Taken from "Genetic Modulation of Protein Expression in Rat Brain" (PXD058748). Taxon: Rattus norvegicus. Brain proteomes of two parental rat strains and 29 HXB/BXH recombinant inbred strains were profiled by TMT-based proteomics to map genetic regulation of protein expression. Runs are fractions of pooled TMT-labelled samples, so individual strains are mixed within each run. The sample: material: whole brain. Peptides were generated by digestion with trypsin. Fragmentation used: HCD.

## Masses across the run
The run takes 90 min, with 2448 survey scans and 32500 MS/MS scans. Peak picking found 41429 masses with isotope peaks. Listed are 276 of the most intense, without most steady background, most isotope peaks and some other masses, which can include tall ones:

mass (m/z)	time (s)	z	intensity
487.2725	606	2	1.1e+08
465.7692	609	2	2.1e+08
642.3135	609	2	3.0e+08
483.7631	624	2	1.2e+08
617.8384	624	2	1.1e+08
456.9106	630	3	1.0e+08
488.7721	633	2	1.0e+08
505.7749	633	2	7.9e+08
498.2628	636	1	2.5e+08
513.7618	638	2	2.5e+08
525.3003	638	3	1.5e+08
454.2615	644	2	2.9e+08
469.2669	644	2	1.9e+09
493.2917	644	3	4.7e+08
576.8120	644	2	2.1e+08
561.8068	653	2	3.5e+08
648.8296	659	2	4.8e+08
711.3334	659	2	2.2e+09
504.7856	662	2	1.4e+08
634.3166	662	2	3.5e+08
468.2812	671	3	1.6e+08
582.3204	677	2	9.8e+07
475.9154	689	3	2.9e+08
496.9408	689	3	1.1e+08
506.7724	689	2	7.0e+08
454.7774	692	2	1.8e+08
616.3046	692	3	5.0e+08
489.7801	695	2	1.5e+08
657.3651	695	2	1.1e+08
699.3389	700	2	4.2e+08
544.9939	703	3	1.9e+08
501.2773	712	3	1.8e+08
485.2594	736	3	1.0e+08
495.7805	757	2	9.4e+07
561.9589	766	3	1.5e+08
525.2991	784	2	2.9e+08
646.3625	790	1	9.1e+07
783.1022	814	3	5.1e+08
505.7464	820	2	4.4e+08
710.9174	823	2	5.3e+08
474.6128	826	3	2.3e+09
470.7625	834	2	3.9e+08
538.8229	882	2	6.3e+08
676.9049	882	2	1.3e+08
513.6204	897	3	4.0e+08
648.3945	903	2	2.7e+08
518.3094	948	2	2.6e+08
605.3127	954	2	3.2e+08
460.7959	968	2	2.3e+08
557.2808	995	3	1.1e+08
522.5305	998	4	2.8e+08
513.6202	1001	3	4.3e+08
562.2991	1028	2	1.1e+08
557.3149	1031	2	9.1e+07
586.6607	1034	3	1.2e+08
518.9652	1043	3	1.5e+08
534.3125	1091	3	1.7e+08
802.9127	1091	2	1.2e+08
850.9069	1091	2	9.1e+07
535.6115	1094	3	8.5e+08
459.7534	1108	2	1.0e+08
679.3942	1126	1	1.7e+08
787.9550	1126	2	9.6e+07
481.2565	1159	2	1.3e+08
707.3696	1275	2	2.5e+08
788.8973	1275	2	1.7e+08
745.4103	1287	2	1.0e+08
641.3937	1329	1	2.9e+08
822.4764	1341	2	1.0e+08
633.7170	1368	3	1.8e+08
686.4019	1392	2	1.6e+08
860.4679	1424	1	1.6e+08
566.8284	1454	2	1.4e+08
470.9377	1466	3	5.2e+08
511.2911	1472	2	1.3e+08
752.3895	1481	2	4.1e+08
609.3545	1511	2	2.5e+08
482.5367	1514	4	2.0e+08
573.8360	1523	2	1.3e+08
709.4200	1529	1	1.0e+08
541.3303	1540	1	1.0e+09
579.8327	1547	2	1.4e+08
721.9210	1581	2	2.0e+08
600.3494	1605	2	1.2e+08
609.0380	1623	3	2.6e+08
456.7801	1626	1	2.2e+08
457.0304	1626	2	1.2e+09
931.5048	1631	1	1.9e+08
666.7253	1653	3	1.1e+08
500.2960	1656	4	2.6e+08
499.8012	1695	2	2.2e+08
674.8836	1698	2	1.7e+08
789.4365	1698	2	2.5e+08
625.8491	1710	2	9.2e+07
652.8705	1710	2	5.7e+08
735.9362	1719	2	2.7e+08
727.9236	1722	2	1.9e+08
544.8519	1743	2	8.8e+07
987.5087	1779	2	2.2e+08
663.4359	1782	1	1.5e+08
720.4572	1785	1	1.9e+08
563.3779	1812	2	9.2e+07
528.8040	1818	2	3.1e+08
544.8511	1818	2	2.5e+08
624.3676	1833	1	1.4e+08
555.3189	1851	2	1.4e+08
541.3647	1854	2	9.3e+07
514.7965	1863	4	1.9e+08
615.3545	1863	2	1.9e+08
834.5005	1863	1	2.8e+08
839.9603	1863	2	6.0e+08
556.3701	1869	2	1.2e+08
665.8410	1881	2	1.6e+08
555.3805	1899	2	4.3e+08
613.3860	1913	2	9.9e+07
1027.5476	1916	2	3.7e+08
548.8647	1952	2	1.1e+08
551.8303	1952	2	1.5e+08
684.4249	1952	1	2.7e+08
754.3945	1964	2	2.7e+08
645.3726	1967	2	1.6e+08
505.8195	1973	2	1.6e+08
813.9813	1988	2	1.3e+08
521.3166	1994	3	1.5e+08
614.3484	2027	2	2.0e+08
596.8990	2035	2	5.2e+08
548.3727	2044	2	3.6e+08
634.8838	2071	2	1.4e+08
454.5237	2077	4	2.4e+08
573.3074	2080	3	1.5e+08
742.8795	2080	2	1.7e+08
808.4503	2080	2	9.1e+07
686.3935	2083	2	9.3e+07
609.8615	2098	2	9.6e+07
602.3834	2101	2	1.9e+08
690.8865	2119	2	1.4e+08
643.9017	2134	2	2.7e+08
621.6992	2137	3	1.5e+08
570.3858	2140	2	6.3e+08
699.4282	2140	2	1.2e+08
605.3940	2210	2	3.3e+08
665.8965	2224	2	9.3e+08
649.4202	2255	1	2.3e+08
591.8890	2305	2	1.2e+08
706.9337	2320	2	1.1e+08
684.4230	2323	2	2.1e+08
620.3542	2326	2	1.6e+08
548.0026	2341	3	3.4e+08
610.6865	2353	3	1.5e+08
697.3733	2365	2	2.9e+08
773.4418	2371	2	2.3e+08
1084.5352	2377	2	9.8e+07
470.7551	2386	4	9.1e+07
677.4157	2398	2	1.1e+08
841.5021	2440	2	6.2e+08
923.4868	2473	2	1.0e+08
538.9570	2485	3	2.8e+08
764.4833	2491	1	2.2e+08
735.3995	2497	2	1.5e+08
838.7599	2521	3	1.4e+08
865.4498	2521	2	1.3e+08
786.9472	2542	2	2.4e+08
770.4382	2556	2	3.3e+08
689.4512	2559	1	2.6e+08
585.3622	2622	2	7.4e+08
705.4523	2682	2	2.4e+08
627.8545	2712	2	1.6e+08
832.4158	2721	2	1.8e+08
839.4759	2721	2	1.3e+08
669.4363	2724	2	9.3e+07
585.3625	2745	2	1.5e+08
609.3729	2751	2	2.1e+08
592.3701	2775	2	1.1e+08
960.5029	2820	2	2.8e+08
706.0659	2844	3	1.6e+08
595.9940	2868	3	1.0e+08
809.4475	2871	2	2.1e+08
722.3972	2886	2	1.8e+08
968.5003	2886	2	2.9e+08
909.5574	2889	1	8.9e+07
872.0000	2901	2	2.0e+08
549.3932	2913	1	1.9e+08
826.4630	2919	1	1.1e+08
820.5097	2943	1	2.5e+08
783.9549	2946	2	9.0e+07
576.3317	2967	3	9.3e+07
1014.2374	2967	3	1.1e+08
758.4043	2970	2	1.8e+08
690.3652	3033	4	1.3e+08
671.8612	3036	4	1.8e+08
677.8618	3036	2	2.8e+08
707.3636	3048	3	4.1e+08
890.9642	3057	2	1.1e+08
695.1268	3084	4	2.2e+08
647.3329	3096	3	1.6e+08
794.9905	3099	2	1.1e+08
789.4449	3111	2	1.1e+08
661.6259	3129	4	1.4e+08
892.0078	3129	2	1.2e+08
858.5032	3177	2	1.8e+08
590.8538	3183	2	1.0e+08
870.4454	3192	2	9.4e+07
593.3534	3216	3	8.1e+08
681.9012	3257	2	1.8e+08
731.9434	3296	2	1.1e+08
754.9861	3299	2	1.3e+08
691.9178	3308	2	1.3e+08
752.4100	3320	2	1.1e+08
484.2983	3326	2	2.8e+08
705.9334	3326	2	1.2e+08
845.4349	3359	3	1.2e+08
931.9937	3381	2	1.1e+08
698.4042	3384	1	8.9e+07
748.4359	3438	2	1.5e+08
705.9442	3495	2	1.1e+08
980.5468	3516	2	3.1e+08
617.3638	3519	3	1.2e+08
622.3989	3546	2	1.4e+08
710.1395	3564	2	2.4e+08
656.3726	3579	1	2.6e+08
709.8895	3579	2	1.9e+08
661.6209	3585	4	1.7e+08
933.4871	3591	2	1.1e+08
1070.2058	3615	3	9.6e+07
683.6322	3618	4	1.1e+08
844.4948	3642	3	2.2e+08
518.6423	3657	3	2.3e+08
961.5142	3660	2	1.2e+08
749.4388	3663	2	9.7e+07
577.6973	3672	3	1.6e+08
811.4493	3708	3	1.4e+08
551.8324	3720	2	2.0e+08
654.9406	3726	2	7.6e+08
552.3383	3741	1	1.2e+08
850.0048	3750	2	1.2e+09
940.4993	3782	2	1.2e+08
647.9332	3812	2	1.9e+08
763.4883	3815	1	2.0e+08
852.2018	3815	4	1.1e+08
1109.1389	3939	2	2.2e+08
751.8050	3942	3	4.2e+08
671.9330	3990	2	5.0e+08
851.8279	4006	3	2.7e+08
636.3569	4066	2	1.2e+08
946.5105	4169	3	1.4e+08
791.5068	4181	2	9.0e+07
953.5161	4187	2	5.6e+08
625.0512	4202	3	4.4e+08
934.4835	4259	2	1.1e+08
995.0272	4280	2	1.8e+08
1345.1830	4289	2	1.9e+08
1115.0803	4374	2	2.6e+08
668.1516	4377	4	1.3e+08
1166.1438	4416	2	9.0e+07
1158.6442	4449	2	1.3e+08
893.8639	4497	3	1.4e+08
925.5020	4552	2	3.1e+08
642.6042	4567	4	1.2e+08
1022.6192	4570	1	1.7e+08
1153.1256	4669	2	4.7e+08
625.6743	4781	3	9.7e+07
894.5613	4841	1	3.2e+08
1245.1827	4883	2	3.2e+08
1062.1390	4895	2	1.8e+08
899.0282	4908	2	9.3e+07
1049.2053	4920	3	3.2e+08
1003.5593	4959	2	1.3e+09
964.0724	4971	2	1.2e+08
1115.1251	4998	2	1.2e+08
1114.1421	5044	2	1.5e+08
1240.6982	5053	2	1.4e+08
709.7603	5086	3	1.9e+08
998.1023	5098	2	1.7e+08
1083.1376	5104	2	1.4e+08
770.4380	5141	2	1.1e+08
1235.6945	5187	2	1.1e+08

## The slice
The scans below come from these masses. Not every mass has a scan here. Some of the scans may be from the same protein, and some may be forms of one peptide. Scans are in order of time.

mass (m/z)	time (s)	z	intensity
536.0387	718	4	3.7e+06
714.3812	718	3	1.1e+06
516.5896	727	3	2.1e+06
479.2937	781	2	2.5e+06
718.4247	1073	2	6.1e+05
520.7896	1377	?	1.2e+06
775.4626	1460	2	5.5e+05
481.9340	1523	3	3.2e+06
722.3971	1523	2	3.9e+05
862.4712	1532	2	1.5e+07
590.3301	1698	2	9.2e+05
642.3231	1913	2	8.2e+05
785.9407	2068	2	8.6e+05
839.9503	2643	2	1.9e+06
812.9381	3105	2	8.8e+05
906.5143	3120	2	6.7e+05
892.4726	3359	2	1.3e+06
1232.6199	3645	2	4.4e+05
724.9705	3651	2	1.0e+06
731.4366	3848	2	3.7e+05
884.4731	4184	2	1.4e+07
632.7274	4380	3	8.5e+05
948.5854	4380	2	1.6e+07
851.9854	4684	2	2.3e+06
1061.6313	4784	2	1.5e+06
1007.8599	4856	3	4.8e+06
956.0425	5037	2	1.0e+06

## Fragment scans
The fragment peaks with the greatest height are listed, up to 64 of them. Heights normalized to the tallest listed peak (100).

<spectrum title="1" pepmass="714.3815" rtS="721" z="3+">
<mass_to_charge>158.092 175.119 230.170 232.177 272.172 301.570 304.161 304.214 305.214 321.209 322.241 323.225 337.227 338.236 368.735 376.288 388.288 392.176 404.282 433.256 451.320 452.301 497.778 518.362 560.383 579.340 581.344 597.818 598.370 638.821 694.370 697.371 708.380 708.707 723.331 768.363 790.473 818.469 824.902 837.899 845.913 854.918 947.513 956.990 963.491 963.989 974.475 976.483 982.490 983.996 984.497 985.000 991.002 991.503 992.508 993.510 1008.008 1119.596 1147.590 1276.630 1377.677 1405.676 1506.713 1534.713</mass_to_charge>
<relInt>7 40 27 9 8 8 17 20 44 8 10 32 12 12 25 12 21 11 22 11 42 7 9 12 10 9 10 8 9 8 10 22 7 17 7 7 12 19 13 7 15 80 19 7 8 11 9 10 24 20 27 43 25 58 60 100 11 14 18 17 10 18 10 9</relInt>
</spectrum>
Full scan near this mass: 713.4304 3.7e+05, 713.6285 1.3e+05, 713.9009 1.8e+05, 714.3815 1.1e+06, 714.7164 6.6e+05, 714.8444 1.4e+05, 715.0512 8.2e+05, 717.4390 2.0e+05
Ranking:
1. [TMTpro]-VREEEAEEEERK[TMTpro] (99%)
Source protein: Interferon-induced GTP-binding protein Mx2 (Mx2, P18589) (or a close relative)
Peak annotations:
451.320 → y1
304.214 → y2++
368.735 → y3++
433.256 → y4++
497.778 → y5++
597.818 → y7++
404.282 → b1
560.383 → b2
818.469 → b4
947.513 → b5
1147.590 → b7
1276.630 → b8
638.821 → b8++
1405.676 → b9
1534.713 → b10
845.913 → b11++
376.288 → a1
790.473 → a4
1119.596 → a7
1377.677 → a9
708.380 → precursor-H2O+++
708.707 → precursor-NH3+++
305.214 → tag ion

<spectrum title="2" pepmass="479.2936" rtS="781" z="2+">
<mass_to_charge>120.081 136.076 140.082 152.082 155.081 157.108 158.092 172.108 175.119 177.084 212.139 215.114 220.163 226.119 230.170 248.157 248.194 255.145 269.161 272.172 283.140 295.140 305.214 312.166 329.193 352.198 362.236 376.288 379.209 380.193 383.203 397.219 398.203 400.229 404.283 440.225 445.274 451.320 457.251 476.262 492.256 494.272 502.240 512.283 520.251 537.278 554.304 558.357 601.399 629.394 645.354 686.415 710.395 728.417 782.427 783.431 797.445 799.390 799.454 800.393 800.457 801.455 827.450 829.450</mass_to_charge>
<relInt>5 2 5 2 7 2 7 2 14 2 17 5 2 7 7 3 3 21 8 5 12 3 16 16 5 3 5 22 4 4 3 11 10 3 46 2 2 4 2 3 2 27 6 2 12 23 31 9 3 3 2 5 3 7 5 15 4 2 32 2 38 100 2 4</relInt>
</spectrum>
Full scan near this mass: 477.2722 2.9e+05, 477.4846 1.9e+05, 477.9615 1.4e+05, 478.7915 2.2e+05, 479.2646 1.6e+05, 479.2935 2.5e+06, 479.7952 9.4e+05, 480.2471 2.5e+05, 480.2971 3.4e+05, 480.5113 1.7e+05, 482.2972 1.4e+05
Ranking:
1. [TMTpro]-VPGAGPR (99%)
Source protein: Intercellular adhesion molecule 5 (Icam5, D4A435)
Peak annotations:
175.119 → y1
272.172 → y2
329.193 → y3
400.229 → y4
457.251 → y5
554.304 → y6
404.283 → b1
558.357 → b3
629.394 → b4
686.415 → b5
157.108 → y1-H2O
158.092 → y1-NH3
255.145 → y2-NH3
312.166 → y3-NH3
383.203 → y4-NH3
440.225 → y5-NH3
537.278 → y6-NH3
376.288 → a1
601.399 → a4
226.119 → int PGA
283.140 → int PGAG
380.193 → int PGAGP
305.214 → tag ion

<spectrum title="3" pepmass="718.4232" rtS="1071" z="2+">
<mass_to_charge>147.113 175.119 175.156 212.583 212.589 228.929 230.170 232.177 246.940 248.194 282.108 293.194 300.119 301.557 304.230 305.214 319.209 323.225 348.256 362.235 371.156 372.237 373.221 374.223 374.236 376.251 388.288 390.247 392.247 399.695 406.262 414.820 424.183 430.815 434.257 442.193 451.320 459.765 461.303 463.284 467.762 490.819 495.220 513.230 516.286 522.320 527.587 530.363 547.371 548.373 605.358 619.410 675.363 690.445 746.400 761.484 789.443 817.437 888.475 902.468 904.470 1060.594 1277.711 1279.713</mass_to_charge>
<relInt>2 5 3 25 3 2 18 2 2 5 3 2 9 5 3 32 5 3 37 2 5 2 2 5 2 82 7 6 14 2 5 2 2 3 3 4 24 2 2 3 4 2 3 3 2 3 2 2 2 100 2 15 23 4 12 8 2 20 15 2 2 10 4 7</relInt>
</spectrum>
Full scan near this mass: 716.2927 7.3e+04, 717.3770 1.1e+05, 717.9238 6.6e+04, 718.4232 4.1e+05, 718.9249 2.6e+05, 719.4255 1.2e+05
Ranking:
1. [TMTpro]-APSDAAAPK[TMTpro] (99%)
Source protein: DNA topoisomerase 2 (Top2b, A0A8I5Y7L4)
Peak annotations:
451.320 → y1
548.373 → y2
619.410 → y3
690.445 → y4
761.484 → y5
1060.594 → y8
376.251 → b1
675.363 → b4
746.400 → b5
817.437 → b6
888.475 → b7
530.363 → y2-H2O
348.256 → a1
789.443 → a6
282.108 → int PSD-H2O
300.119 → int PSD
371.156 → int PSDA
442.193 → int PSDAA
513.230 → int PSDAAA
305.214 → tag ion

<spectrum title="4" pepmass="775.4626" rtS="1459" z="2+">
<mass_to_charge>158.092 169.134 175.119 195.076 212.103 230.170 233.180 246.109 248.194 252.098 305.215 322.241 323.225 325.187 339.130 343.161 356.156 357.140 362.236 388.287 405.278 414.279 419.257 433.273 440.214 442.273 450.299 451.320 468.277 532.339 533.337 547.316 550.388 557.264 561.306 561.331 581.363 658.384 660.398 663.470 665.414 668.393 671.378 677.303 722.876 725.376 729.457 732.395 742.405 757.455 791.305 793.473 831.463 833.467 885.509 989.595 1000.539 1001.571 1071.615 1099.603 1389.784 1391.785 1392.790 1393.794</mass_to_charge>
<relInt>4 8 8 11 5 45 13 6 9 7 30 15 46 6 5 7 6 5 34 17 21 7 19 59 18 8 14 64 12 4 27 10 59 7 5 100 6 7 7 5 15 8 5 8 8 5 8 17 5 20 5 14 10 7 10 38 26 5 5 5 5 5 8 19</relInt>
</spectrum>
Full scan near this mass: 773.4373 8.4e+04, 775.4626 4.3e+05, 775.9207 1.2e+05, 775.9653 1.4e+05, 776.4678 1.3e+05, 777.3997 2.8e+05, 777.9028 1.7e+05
Ranking:
1. [TMTpro]-GAQPVQDVK[TMTpro] (99%)
Source protein: Rab9 effector protein with kelch motifs (Rabepk, Q4V8F4)
Peak annotations:
451.320 → y1
550.388 → y2
665.414 → y3
793.473 → y4
989.595 → y6
362.236 → b1
433.273 → b2
561.331 → b3
658.384 → b4
757.455 → b5
885.509 → b6
1000.539 → b7
1099.603 → b8
405.278 → a2
533.337 → a3
729.457 → a5
1071.615 → a8
325.187 → int QPV
343.161 → int VQD
440.214 → int PVQD
305.215 → tag ion

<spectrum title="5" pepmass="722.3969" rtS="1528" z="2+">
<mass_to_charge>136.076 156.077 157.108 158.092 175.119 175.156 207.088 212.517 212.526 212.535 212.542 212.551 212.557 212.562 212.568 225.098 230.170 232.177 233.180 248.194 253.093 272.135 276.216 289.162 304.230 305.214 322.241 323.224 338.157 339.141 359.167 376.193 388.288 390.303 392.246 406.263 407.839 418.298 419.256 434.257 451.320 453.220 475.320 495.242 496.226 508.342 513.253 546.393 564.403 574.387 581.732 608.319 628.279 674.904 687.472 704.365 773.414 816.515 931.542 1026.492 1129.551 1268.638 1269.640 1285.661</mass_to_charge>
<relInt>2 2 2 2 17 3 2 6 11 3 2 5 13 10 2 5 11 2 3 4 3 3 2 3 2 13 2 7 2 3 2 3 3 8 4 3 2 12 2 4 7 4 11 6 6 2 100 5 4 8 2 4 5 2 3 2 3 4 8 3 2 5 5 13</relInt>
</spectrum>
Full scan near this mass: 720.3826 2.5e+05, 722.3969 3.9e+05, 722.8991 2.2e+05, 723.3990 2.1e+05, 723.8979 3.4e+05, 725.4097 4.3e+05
Ranking:
1. [TMTpro]-LGVIEDHSNR (99%)
Source protein: Endoplasmin (Hsp90b1, Q66HD0)
Peak annotations:
175.119 → y1
289.162 → y2
376.193 → y3
513.253 → y4
628.279 → y5
1026.492 → y9
418.298 → b1
475.320 → b2
574.387 → b3
687.472 → b4
816.515 → b5
931.542 → b6
157.108 → y1-H2O
158.092 → y1-NH3
272.135 → y2-NH3
359.167 → y3-NH3
495.242 → y4-H2O
496.226 → y4-NH3
390.303 → a1
546.393 → a3
207.088 → int HS-H2O
225.098 → int HS
253.093 → int DH
339.141 → int HSN
305.214 → tag ion

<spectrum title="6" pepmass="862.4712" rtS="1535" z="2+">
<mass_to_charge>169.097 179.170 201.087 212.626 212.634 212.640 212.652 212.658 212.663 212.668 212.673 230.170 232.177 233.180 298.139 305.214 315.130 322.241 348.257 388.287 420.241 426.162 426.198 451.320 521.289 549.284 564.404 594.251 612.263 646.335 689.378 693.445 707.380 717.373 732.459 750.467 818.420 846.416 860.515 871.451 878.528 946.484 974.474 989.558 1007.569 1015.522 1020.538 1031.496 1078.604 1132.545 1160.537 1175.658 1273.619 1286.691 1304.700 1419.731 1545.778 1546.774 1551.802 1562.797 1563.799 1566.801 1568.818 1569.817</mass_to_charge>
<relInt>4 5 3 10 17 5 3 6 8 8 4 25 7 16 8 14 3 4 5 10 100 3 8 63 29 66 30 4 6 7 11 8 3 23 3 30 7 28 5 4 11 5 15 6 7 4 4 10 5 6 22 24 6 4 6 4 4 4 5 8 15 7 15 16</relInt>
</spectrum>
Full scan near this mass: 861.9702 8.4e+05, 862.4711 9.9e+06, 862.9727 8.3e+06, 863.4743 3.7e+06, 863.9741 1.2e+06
Ranking:
1. [TMTpro]-DEPAEQGELK[TMTpro] (99%)
Source protein: Hypoxia up-regulated protein 1 (Hyou1, Q63617)
Peak annotations:
451.320 → y1
564.404 → y2
693.445 → y3
750.467 → y4
878.528 → y5
1007.569 → y6
1078.604 → y7
1175.658 → y8
1304.700 → y9
420.241 → b1
549.284 → b2
646.335 → b3
717.373 → b4
846.416 → b5
974.474 → b6
1031.496 → b7
1160.537 → b8
1273.619 → b9
732.459 → y4-H2O
860.515 → y5-H2O
989.558 → y6-H2O
1286.691 → y9-H2O
521.289 → a2
689.378 → a4
818.420 → a5
946.484 → a6
1132.545 → a8
169.097 → int PA
201.087 → int AE
298.139 → int EPA
315.130 → int EQG
426.198 → int PAEQ
612.263 → int PAEQGE
305.214 → tag ion

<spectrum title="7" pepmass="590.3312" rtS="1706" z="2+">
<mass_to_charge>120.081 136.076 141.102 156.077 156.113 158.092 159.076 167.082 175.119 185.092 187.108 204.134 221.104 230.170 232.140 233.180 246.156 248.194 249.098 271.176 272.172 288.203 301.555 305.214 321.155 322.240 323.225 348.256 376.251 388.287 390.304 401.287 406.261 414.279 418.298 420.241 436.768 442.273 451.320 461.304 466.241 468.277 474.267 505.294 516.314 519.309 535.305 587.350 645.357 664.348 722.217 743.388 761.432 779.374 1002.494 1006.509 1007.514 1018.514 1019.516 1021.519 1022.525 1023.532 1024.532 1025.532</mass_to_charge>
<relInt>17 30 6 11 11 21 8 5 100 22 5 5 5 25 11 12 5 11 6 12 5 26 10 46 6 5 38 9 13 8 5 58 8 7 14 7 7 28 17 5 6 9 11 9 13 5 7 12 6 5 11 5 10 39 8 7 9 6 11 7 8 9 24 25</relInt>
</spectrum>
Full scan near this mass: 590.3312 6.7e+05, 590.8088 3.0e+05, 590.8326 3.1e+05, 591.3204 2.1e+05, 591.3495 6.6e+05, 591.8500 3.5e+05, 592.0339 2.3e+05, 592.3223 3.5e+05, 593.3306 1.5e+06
Ranking:
1. [TMTpro]-TEEDILR (99%)
Source protein: Adaptor-related protein complex 1 associated regulatory protein (Ap1ar, F1M9P0)
Peak annotations:
175.119 → y1
288.203 → y2
401.287 → y3
516.314 → y4
645.357 → y5
406.261 → b1
535.305 → b2
664.348 → b3
779.374 → b4
158.092 → y1-NH3
271.176 → y2-NH3
305.214 → tag ion

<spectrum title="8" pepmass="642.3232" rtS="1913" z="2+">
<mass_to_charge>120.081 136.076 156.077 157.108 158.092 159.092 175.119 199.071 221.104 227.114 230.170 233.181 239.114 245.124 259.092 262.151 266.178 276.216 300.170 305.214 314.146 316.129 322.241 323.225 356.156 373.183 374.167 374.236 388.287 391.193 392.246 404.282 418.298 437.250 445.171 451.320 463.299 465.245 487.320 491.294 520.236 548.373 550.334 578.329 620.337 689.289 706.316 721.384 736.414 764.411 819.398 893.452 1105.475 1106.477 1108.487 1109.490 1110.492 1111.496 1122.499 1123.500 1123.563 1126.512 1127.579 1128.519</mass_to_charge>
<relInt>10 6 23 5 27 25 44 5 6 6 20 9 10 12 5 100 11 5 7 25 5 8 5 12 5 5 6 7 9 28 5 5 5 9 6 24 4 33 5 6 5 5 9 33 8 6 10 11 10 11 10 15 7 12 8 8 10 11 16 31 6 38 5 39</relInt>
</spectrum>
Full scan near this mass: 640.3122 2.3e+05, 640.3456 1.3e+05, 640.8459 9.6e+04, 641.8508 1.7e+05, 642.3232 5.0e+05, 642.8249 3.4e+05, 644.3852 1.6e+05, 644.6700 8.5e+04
Ranking:
1. [TMTpro]-C[Carbamidomethyl]LWEESR (99%)
Source protein: Signal transducer and activator of transcription 3 (Stat3, P52631)
Peak annotations:
175.119 → y1
262.151 → y2
391.193 → y3
520.236 → y4
706.316 → y5
819.398 → y6
465.245 → b1
578.329 → b2
764.411 → b3
893.452 → b4
157.108 → y1-H2O
158.092 → y1-NH3
245.124 → y2-NH3
373.183 → y3-H2O
374.167 → y3-NH3
689.289 → y5-NH3
437.250 → a1
550.334 → a2
736.414 → a3
259.092 → int EE
300.170 → int LW
316.129 → int WE
445.171 → int WEE
159.092 → imm(W)
305.214 → tag ion

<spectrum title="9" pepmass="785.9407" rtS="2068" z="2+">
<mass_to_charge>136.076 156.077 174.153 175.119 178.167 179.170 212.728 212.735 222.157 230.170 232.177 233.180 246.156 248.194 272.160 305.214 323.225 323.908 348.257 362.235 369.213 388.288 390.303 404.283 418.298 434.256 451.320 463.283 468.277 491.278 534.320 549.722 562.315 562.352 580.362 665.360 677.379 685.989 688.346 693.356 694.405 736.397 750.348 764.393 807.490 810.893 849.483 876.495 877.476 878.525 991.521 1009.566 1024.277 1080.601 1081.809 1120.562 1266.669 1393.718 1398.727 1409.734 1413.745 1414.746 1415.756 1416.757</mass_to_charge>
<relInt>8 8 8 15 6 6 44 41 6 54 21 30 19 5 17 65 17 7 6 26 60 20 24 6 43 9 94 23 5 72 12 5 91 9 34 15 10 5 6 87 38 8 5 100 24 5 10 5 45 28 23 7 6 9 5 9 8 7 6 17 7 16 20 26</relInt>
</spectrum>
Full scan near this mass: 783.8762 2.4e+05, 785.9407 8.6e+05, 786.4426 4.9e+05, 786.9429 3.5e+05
Ranking:
1. [TMTpro]-GEAMALNEK[TMTpro] (99%)
Source protein: G protein-coupled receptor kinase (Gprk6, A6KAS8) (or a close relative)
Peak annotations:
451.320 → y1
580.362 → y2
694.405 → y3
807.490 → y4
878.525 → y5
1009.566 → y6
1080.601 → y7
362.235 → b1
491.278 → b2
562.315 → b3
693.356 → b4
764.393 → b5
877.476 → b6
991.521 → b7
1120.562 → b8
562.352 → y2-H2O
677.379 → y3-NH3
463.283 → a2
534.320 → a3
665.360 → a4
736.397 → a5
849.483 → a6
305.214 → tag ion

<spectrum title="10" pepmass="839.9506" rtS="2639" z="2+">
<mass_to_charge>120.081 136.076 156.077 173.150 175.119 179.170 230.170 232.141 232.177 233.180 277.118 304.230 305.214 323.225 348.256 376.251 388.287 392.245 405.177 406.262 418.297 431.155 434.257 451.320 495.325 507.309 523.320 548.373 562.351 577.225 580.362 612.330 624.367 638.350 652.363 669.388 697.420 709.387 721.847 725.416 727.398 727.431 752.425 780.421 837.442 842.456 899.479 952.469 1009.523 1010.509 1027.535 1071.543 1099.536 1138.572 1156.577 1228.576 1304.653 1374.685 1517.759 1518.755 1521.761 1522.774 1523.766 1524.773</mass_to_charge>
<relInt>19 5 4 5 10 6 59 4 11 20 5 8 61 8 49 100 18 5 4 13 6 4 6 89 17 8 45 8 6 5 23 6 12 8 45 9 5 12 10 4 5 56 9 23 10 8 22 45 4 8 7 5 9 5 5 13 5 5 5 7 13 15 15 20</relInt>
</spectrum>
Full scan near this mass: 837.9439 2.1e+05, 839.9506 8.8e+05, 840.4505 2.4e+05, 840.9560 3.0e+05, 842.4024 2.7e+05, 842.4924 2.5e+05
Ranking:
1. [TMTpro]-AFEQGDFEK[TMTpro] (99%)
Source protein: Iron-sulfur cluster co-chaperone protein HscB (Hscb, D3ZME7)
Peak annotations:
451.320 → y1
580.362 → y2
727.431 → y3
842.456 → y4
899.479 → y5
1027.535 → y6
1156.577 → y7
376.251 → b1
523.320 → b2
652.363 → b3
780.421 → b4
837.442 → b5
952.469 → b6
1099.536 → b7
1228.576 → b8
562.351 → y2-H2O
1009.523 → y6-H2O
1010.509 → y6-NH3
1138.572 → y7-H2O
348.256 → a1
495.325 → a2
624.367 → a3
752.425 → a4
1071.543 → a7
277.118 → int FE
405.177 → int FEQ
120.081 → imm(F)
305.214 → tag ion

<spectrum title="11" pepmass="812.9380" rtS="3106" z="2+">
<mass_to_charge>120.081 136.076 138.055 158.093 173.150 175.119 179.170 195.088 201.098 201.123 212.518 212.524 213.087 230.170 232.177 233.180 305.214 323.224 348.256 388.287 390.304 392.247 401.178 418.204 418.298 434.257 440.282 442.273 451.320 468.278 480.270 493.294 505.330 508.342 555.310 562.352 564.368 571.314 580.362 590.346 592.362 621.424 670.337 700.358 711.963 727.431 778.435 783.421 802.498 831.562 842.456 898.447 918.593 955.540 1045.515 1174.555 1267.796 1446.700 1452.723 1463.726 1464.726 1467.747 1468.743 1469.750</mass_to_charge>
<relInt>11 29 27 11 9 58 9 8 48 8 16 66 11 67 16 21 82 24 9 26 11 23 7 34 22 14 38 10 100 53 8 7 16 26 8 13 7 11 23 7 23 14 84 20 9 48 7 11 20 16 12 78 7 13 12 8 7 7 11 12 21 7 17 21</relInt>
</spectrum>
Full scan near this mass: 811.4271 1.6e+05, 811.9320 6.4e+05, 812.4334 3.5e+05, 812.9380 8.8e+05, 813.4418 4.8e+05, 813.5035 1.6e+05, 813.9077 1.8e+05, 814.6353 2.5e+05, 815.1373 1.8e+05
Ranking:
1. [TMTpro]-YSDLDFEK[TMTpro] (99%)
Source protein: Adhesion G protein-coupled receptor B2 (Adgrb2, D3ZN99)
Peak annotations:
451.320 → y1
580.362 → y2
727.431 → y3
842.456 → y4
955.540 → y5
468.278 → b1
555.310 → b2
670.337 → b3
783.421 → b4
898.447 → b5
1045.515 → b6
1174.555 → b7
562.352 → y2-H2O
440.282 → a1
120.081 → imm(F)
136.076 → imm(Y)
305.214 → tag ion

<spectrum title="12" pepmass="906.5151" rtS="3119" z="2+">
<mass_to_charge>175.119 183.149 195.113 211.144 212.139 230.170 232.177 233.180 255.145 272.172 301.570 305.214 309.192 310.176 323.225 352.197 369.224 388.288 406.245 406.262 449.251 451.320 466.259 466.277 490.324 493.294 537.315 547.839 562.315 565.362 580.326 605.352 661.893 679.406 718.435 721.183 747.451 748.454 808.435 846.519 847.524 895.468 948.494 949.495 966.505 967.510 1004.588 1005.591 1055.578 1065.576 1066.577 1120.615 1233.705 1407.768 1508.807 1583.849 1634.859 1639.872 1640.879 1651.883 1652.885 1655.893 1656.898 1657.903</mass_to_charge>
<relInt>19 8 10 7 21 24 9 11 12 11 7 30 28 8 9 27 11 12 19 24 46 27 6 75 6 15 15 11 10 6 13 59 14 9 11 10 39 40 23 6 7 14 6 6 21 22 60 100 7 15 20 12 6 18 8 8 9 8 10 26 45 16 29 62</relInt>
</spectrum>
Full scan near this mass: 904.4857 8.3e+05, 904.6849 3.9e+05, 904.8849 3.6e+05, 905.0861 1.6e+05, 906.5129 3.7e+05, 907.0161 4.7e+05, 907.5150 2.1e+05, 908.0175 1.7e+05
Ranking:
1. [TMTpro]-TSSLDSAVPIAPPPR (99%)
Source protein: E3 ubiquitin-protein ligase SH3RF1 (Sh3rf1, Q71F54)
Peak annotations:
175.119 → y1
272.172 → y2
369.224 → y3
466.277 → y4
537.315 → y5
747.451 → y7
846.519 → y8
1004.588 → y10
406.262 → b1
493.294 → b2
580.326 → b3
808.435 → b5
895.468 → b6
966.505 → b7
1065.576 → b8
255.145 → y2-NH3
352.197 → y3-NH3
449.251 → y4-NH3
562.315 → b3-H2O
948.494 → b7-H2O
305.214 → tag ion
949.495 → b7-H2O isotope
967.510 → b7 isotope

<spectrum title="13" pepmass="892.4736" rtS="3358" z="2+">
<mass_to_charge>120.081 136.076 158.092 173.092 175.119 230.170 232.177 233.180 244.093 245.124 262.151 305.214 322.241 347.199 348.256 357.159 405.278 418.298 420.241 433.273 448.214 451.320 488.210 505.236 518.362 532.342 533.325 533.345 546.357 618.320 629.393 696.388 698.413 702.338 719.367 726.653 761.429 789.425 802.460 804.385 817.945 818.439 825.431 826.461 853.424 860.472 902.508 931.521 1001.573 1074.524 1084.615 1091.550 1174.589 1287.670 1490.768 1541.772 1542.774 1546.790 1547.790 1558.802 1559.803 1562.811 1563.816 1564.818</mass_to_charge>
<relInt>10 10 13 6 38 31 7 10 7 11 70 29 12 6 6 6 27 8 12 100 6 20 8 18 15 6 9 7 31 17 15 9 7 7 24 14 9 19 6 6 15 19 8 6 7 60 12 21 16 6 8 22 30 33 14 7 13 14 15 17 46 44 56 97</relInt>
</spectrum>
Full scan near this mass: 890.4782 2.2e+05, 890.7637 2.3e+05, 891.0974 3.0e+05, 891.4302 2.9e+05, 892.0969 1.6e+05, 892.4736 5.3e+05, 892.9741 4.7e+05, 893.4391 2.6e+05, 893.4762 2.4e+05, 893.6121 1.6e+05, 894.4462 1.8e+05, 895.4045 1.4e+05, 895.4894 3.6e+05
Ranking:
1. [TMTpro]-QLM[Oxidation]C[Carbamidomethyl]IVTLGGESR (99%)
Source protein: Intercellular adhesion molecule 5 (Icam5, D4A435)
Peak annotations:
175.119 → y1
262.151 → y2
448.214 → y4
505.236 → y5
618.320 → y6
719.367 → y7
818.439 → y8
931.521 → y9
1091.550 → y10
433.273 → b1
546.357 → b2
853.424 → b4
158.092 → y1-NH3
245.124 → y2-NH3
488.210 → y5-NH3
702.338 → y7-NH3
1074.524 → y10-NH3
1174.589 → y11-CH4SO
1287.670 → y12-CH4SO
629.393 → b3-CH4SO
789.425 → b4-CH4SO
902.508 → b5-CH4SO
1001.573 → b6-CH4SO
405.278 → a1
518.362 → a2
825.431 → a4
860.472 → precursor-CH4SO++
244.093 → int GGE
305.214 → tag ion

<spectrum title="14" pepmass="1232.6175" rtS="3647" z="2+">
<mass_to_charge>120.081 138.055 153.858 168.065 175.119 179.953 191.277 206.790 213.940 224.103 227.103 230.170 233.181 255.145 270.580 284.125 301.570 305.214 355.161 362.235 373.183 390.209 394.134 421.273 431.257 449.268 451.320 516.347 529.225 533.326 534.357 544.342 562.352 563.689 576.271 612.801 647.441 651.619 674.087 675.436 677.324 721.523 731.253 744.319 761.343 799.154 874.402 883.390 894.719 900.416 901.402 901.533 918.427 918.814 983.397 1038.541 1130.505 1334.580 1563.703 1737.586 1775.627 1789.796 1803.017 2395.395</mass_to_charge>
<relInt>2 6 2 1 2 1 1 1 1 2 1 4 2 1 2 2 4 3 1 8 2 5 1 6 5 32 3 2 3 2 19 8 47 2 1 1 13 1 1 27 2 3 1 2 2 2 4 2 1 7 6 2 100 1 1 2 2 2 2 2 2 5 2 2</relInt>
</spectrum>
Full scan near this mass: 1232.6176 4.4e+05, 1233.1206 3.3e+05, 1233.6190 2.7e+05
Ranking:
1. [TMTpro]-GSLIPEGATGFPDPGSTGENTR (99%)
Source protein: Dedicator of cytokinesis 11 (Dock11, A0A0G2JV16)
Peak annotations:
175.119 → y1
390.209 → y3
576.271 → y5
677.324 → y6
918.427 → y9
1130.505 → y11
1563.703 → y16
1789.796 → y18
362.235 → b1
449.268 → b2
562.352 → b3
675.436 → b4
901.533 → b6
373.183 → y3-NH3
900.416 → y9-H2O
901.402 → y9-NH3
431.257 → b2-H2O
544.342 → b3-H2O
421.273 → a2
534.357 → a3
647.441 → a4
227.103 → int PE
284.125 → int PEG
355.161 → int PEGA
529.225 → int PGSTGE
120.081 → imm(F)
305.214 → tag ion

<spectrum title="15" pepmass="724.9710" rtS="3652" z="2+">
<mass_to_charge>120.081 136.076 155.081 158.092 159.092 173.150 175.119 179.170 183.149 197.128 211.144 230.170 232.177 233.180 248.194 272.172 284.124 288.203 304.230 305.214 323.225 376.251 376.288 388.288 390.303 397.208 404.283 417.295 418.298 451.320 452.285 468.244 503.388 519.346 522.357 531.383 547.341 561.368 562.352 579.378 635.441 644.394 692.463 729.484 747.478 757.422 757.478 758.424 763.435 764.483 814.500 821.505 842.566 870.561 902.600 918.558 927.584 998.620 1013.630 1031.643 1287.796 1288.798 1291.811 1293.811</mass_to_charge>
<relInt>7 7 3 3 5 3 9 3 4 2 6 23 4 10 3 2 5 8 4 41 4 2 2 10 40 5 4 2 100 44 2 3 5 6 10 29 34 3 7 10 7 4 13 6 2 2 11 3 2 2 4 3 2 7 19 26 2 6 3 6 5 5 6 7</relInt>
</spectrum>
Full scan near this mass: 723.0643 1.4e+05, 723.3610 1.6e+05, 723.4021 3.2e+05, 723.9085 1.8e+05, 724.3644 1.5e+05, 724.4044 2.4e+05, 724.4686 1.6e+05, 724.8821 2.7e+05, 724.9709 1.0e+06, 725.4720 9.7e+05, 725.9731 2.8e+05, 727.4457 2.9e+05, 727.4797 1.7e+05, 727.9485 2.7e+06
Ranking:
1. [TMTpro]-LEPLLQK[TMTpro] (99%)
Source protein: Paraneoplastic antigen Ma1 homolog (Pnma1, Q8VHZ4)
Peak annotations:
451.320 → y1
579.378 → y2
692.463 → y3
902.600 → y5
1031.643 → y6
418.298 → b1
547.341 → b2
644.394 → b3
757.478 → b4
870.561 → b5
998.620 → b6
561.368 → y2-H2O
562.352 → y2-NH3
1013.630 → y6-H2O
390.303 → a1
519.346 → a2
729.484 → a4
842.566 → a5
183.149 → int PL-CO
211.144 → int PL
452.285 → int PLLQ
305.214 → tag ion

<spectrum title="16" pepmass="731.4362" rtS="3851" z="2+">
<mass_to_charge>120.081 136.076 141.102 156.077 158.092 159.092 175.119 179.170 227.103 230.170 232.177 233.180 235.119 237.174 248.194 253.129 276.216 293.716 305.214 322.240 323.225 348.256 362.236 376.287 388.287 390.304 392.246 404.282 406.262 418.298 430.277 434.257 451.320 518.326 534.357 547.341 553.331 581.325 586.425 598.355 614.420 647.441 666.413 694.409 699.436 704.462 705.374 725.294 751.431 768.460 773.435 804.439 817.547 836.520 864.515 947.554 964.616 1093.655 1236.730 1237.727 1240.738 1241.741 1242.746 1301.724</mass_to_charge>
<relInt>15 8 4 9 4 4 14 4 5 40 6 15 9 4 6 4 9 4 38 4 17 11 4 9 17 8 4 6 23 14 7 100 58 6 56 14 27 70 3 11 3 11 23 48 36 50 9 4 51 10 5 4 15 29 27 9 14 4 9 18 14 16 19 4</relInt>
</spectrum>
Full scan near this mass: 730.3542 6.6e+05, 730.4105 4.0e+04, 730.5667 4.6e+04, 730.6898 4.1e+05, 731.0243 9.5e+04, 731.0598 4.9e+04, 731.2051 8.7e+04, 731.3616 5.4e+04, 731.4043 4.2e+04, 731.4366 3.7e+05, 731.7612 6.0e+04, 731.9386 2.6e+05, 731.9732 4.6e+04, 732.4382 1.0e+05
Ranking:
1. [TMTpro]-EFIGIM[Oxidation]K[TMTpro] (99%)
Source protein: Calcium uptake protein 3, mitochondrial (Micu3, A0A8I6A2H6)
Peak annotations:
451.320 → y1
598.355 → y2
768.460 → y4
434.257 → b1
581.325 → b2
694.409 → b3
751.431 → b4
864.515 → b5
534.357 → y2-CH4SO
647.441 → y3-CH4SO
704.462 → y4-CH4SO
817.547 → y5-CH4SO
964.616 → y6-CH4SO
947.554 → b6-CH4SO
406.262 → a1
553.331 → a2
666.413 → a3
836.520 → a5
699.436 → precursor-CH4SO++
120.081 → imm(F)
305.214 → tag ion

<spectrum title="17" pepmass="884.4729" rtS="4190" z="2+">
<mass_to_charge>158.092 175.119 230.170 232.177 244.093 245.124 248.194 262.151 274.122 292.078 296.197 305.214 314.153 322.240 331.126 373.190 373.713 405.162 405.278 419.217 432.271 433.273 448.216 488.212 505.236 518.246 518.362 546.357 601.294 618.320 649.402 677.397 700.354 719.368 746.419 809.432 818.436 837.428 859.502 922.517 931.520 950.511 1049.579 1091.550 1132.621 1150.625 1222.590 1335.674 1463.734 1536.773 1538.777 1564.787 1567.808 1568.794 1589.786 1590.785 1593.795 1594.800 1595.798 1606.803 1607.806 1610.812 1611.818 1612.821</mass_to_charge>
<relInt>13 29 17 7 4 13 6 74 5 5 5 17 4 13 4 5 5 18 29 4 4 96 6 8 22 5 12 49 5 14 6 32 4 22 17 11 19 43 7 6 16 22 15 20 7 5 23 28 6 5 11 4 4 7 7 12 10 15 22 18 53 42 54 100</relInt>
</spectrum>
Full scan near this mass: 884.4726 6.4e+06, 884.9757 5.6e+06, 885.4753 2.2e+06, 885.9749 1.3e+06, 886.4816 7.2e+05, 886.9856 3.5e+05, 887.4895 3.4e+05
Against scan 13, the neutral mass is about 16.00 Da lighter. The peaks in common include that scan's y2, y4, y5, y6, y7, y8, y9 and y10. Shifted by that mass: scan 13's b4 to 837.428.
Ranking:
1. [TMTpro]-QLMC[Carbamidomethyl]IVTLGGESR (99%)
Source protein: Intercellular adhesion molecule 5 (Icam5, D4A435)
Peak annotations:
175.119 → y1
262.151 → y2
448.216 → y4
505.236 → y5
618.320 → y6
719.368 → y7
818.436 → y8
931.520 → y9
1091.550 → y10
1222.590 → y11
1335.674 → y12
433.273 → b1
546.357 → b2
677.397 → b3
837.428 → b4
950.511 → b5
1049.579 → b6
1150.625 → b7
158.092 → y1-NH3
245.124 → y2-NH3
488.212 → y5-NH3
601.294 → y6-NH3
1132.621 → b7-H2O
405.278 → a1
518.362 → a2
649.402 → a3
809.432 → a4
922.517 → a5
244.093 → int GGE
274.122 → int C[Carbamidomethyl]I
292.078 → int MC[Carbamidomethyl]
331.126 → int GGES
373.190 → int C[Carbamidomethyl]IV
405.162 → int LMC[Carbamidomethyl]
518.246 → int LMC[Carbamidomethyl]I
305.214 → tag ion

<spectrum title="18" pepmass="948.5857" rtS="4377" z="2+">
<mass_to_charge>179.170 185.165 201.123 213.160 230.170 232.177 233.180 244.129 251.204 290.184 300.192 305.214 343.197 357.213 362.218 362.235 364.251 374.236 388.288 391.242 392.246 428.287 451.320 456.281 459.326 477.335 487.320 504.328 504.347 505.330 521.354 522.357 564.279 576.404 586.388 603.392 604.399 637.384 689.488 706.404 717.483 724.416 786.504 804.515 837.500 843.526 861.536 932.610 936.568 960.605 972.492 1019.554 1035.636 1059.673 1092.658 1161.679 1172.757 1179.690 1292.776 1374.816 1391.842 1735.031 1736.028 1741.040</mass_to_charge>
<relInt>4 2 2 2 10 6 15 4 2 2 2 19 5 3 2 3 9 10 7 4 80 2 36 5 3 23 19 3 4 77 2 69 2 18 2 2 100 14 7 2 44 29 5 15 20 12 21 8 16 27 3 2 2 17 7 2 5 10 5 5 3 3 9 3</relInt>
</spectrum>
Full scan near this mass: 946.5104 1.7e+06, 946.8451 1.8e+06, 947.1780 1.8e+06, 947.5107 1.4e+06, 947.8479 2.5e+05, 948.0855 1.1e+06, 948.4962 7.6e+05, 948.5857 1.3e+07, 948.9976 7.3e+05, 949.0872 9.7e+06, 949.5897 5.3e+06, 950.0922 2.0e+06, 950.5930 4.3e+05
Ranking:
1. [TMTpro]-SIVISGVVLSDAK[TMTpro] (99%)
Source protein: Galectin-5 (Lgals5, P47967)
Peak annotations:
451.320 → y1
522.357 → y2
637.384 → y3
724.416 → y4
837.500 → y5
936.568 → y6
1035.636 → y7
1092.658 → y8
1179.690 → y9
1292.776 → y10
1391.842 → y11
392.246 → b1
505.330 → b2
604.399 → b3
717.483 → b4
804.515 → b5
861.536 → b6
960.605 → b7
1059.673 → b8
1172.757 → b9
1374.816 → b11
504.347 → y2-H2O
706.404 → y4-H2O
1161.679 → y9-H2O
487.320 → b2-H2O
586.388 → b3-H2O
786.504 → b5-H2O
843.526 → b6-H2O
364.251 → a1
477.335 → a2
576.404 → a3
689.488 → a4
932.610 → a7
185.165 → int IV-CO
201.123 → int IS
213.160 → int IV
244.129 → int SGV
300.192 → int VIS
343.197 → int SGVV
357.213 → int VISG
305.214 → tag ion

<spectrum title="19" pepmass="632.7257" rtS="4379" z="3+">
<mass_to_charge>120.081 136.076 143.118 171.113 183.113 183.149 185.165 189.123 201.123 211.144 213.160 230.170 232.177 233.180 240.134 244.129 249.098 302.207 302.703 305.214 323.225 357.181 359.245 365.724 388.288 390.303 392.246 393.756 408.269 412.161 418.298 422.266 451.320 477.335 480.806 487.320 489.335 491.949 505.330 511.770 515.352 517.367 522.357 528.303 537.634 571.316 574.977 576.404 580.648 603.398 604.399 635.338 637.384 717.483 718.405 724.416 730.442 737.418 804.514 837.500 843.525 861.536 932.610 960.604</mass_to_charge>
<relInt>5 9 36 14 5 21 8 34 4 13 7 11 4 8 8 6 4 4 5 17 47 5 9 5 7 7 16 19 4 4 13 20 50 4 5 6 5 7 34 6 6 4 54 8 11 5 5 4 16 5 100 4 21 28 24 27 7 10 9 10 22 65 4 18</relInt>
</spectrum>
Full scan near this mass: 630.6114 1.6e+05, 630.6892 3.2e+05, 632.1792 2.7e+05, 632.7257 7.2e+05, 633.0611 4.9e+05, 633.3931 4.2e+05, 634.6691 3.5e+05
Same neutral mass as scan 18, at another charge and at about the same time. Recurring here: scan 18's b5, b6, b7, y1, y2, y3, y4 and y5.
Ranking:
1. [TMTpro]-SIVISGVVLSDAK[TMTpro] (99%)
Source protein: Galectin-5 (Lgals5, P47967)
Peak annotations:
451.320 → y1
522.357 → y2
637.384 → y3
724.416 → y4
837.500 → y5
392.246 → b1
505.330 → b2
604.399 → b3
717.483 → b4
804.514 → b5
861.536 → b6
960.604 → b7
487.320 → b2-H2O
843.525 → b6-H2O
477.335 → a2
576.404 → a3
932.610 → a7
183.113 → int IS-H2O
185.165 → int IV-CO
201.123 → int IS
213.160 → int IV
244.129 → int SGV
305.214 → tag ion

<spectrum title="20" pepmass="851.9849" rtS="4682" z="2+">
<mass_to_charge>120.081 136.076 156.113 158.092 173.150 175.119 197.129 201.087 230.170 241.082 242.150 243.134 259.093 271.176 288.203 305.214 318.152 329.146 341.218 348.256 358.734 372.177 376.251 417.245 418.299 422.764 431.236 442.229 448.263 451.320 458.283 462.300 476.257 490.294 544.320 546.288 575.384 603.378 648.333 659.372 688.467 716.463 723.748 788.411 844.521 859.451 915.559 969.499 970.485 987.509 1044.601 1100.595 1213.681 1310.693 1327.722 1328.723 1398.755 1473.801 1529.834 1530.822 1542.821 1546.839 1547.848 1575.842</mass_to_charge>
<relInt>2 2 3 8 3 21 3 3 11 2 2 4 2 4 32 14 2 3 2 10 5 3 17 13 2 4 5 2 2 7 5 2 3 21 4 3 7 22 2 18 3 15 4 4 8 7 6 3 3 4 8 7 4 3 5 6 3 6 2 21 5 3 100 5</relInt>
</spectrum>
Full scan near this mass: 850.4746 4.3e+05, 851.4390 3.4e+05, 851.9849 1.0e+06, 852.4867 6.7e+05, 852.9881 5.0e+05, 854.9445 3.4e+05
Ranking:
1. [TMTpro]-ANLLQAEIEELR (99%)
Source protein: a variant or close relative of Myosin-4 (Myh4, Q29RW1)
Peak annotations:
175.119 → y1
288.203 → y2
417.245 → y3
546.288 → y4
659.372 → y5
788.411 → y6
859.451 → y7
987.509 → y8
1100.595 → y9
1213.681 → y10
1327.722 → y11
376.251 → b1
490.294 → b2
603.378 → b3
716.463 → b4
844.521 → b5
915.559 → b6
1044.601 → b7
158.092 → y1-NH3
271.176 → y2-NH3
969.499 → y8-H2O
970.485 → y8-NH3
1310.693 → y11-NH3
1398.755 → b10-NH3
348.256 → a1
462.300 → a2
575.384 → a3
688.467 → a4
201.087 → int AE
241.082 → int EE-H2O
242.150 → int LQ
243.134 → int EI
259.093 → int EE
329.146 → int QAE
341.218 → int NLL
372.177 → int EIE
442.229 → int LQAE
305.214 → tag ion
1328.723 → y11 isotope

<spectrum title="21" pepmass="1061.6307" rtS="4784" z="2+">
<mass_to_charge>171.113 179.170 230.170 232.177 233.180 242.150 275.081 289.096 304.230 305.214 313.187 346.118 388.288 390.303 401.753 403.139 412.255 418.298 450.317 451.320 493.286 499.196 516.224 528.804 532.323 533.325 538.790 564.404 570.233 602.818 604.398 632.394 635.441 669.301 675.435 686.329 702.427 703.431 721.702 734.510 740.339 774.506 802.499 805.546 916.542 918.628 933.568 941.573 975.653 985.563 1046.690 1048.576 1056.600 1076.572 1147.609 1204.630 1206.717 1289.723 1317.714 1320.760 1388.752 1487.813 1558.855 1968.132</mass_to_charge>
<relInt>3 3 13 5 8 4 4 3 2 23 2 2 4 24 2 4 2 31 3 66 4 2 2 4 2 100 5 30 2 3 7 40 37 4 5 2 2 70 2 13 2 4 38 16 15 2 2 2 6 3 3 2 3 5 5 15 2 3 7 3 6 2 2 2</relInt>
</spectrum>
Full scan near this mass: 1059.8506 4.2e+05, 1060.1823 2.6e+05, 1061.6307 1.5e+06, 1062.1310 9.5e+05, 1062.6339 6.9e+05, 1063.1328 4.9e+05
Ranking:
1. [TMTpro]-IDVAVNC[Carbamidomethyl]AGIAVAIK[TMTpro] (99%)
Source protein: 3-hydroxyacyl-CoA dehydrogenase type-2 (Hsd17b10, O70351)
Peak annotations:
451.320 → y1
564.404 → y2
635.441 → y3
734.510 → y4
805.546 → y5
918.628 → y6
975.653 → y7
1046.690 → y8
1206.717 → y9
1320.760 → y10
418.298 → b1
533.325 → b2
632.394 → b3
703.431 → b4
802.499 → b5
916.542 → b6
1076.572 → b7
1147.609 → b8
1204.630 → b9
1317.714 → b10
1388.752 → b11
1487.813 → b12
1558.855 → b13
390.303 → a1
604.398 → a3
675.435 → a4
774.506 → a5
1048.576 → a7
1289.723 → a10
171.113 → int VA
242.150 → int AGI
275.081 → int NC[Carbamidomethyl]
289.096 → int C[Carbamidomethyl]AG
313.187 → int AGIA
346.118 → int NC[Carbamidomethyl]A
403.139 → int NC[Carbamidomethyl]AG
305.214 → tag ion

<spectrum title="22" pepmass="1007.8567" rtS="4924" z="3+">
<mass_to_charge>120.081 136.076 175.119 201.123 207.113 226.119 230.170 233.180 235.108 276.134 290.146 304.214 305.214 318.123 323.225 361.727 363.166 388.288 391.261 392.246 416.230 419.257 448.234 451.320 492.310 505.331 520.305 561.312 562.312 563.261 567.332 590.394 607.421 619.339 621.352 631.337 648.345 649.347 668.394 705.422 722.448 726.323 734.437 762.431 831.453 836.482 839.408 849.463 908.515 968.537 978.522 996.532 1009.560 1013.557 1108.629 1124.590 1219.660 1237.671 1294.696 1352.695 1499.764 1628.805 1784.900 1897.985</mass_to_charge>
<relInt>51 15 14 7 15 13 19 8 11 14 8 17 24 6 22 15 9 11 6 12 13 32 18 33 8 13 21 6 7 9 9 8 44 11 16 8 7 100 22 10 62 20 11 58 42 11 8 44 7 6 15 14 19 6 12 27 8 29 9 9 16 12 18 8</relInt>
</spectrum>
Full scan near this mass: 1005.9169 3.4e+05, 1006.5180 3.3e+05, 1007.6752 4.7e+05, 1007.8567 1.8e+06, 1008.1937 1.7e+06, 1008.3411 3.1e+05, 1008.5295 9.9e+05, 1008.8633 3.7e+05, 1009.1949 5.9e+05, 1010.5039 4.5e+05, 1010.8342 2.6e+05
Ranking:
1. [TMTpro]-NTEISFQLGVEFDEVTADDRK[TMTpro] (99%)
Source protein: Fatty acid-binding protein, heart (Fabp3, P07483)
Peak annotations:
451.320 → y1
607.421 → y2
304.214 → y2++
722.448 → y3
361.727 → y3++
908.515 → y5
1009.560 → y6
1108.629 → y7
619.339 → y8++
1352.695 → y9
1499.764 → y10
1628.805 → y11
1897.985 → y14
419.257 → b1
520.305 → b2
649.347 → b3
762.431 → b4
849.463 → b5
996.532 → b6
1124.590 → b7
1237.671 → b8
1294.696 → b9
1784.900 → b13
590.394 → y2-NH3
705.422 → y3-NH3
631.337 → b3-H2O
831.453 → b5-H2O
978.522 → b6-H2O
1219.660 → b8-H2O
391.261 → a1
492.310 → a2
621.352 → a3
734.437 → a4
968.537 → a6
201.123 → int IS
207.113 → int SF-CO
235.108 → int SF
276.134 → int FQ
363.166 → int SFQ
120.081 → imm(F)
305.214 → tag ion

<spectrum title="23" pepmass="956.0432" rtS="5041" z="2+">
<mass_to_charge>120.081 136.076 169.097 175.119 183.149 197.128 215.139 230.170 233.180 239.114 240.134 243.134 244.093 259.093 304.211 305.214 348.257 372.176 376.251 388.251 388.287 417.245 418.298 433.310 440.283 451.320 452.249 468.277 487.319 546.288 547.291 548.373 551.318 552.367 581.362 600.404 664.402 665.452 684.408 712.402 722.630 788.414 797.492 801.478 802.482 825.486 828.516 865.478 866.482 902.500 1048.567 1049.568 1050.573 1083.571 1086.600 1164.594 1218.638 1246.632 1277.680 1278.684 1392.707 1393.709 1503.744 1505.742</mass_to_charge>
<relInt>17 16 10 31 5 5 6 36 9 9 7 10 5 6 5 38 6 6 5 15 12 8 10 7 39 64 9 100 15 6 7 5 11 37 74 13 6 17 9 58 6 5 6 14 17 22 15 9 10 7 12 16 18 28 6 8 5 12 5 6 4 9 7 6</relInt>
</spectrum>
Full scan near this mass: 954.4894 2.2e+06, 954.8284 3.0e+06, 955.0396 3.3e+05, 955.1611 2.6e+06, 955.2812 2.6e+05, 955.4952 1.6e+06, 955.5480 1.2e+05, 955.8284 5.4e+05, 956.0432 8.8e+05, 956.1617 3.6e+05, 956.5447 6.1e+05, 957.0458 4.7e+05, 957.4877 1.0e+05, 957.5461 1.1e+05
Ranking:
1. [TMTpro]-YLMIEEYLTK[TMTpro] (99%)
Source protein: BAG family molecular chaperone regulator 3 (Bag3, A6IA08)
Peak annotations:
451.320 → y1
552.367 → y2
665.452 → y3
828.516 → y4
1086.600 → y6
468.277 → b1
581.362 → b2
712.402 → b3
825.486 → b4
1083.571 → b6
1246.632 → b7
433.310 → y1-H2O
440.283 → a1
684.408 → a3
797.492 → a4
1218.638 → a7
197.128 → int LT-H2O
215.139 → int LT
243.134 → int IE
259.093 → int EE
372.176 → int IEE
136.076 → imm(Y)
305.214 → tag ion
Probable co-eluting peptide: [TMTpro]-M[Oxidation]VISNPAATHQDIDFLIEEIER, 3+, precursor 954.50. Ions: y1 175.119, y3 417.245, y4 546.288, b2 551.318, b3 664.402, y6 788.414, b5 865.478, y8 1048.567

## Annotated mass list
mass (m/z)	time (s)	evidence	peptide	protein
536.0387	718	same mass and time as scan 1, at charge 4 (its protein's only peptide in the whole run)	[TMTpro]-VREEEAEEEERK[TMTpro]	Mx2 (or a close relative) (rests on one peptide)
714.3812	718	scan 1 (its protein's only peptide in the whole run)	[TMTpro]-VREEEAEEEERK[TMTpro]	Mx2 (or a close relative) (rests on one peptide)
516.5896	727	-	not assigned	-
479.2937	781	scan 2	[TMTpro]-VPGAGPR	Icam5
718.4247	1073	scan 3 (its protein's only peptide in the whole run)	[TMTpro]-APSDAAAPK[TMTpro]	Top2b (rests on one peptide)
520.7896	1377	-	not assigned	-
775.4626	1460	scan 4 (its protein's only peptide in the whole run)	[TMTpro]-GAQPVQDVK[TMTpro]	Rabepk (rests on one peptide)
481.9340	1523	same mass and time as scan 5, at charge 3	[TMTpro]-LGVIEDHSNR	Hsp90b1
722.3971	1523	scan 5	[TMTpro]-LGVIEDHSNR	Hsp90b1
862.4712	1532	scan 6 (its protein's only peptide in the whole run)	[TMTpro]-DEPAEQGELK[TMTpro]	Hyou1 (rests on one peptide)
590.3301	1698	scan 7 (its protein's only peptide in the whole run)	[TMTpro]-TEEDILR	Ap1ar (rests on one peptide)
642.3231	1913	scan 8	[TMTpro]-C[Carbamidomethyl]LWEESR	Stat3
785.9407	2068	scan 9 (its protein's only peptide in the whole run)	[TMTpro]-GEAMALNEK[TMTpro]	Gprk6 (or a close relative) (rests on one peptide)
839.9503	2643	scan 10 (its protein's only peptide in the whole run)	[TMTpro]-AFEQGDFEK[TMTpro]	Hscb (rests on one peptide)
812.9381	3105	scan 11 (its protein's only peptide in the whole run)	[TMTpro]-YSDLDFEK[TMTpro]	Adgrb2 (rests on one peptide)
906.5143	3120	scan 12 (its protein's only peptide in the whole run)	[TMTpro]-TSSLDSAVPIAPPPR	Sh3rf1 (rests on one peptide)
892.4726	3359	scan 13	[TMTpro]-QLM[Oxidation]C[Carbamidomethyl]IVTLGGESR	Icam5
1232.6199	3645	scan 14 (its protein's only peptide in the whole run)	[TMTpro]-GSLIPEGATGFPDPGSTGENTR	Dock11 (rests on one peptide)
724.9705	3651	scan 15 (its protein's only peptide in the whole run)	[TMTpro]-LEPLLQK[TMTpro]	Pnma1 (rests on one peptide)
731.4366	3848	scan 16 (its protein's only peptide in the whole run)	[TMTpro]-EFIGIM[Oxidation]K[TMTpro]	Micu3 (rests on one peptide)
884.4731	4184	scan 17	[TMTpro]-QLMC[Carbamidomethyl]IVTLGGESR	Icam5
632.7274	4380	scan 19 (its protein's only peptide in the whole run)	[TMTpro]-SIVISGVVLSDAK[TMTpro]	Lgals5 (rests on one peptide)
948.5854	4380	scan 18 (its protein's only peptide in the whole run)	[TMTpro]-SIVISGVVLSDAK[TMTpro]	Lgals5 (rests on one peptide)
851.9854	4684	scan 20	[TMTpro]-ANLLQAEIEELR	a variant or close relative of Myh4
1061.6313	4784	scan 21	[TMTpro]-IDVAVNC[Carbamidomethyl]AGIAVAIK[TMTpro]	Hsd17b10
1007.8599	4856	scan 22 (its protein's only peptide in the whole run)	[TMTpro]-NTEISFQLGVEFDEVTADDRK[TMTpro]	Fabp3 (rests on one peptide)
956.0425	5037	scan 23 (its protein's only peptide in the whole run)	[TMTpro]-YLMIEEYLTK[TMTpro]	Bag3 (rests on one peptide)

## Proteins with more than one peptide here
- Scans 2, 13 and 17: 2 peptides of Intercellular adhesion molecule 5 (Icam5, D4A435). These scans cover residues 144-150 and 299-311 of its 917 residues.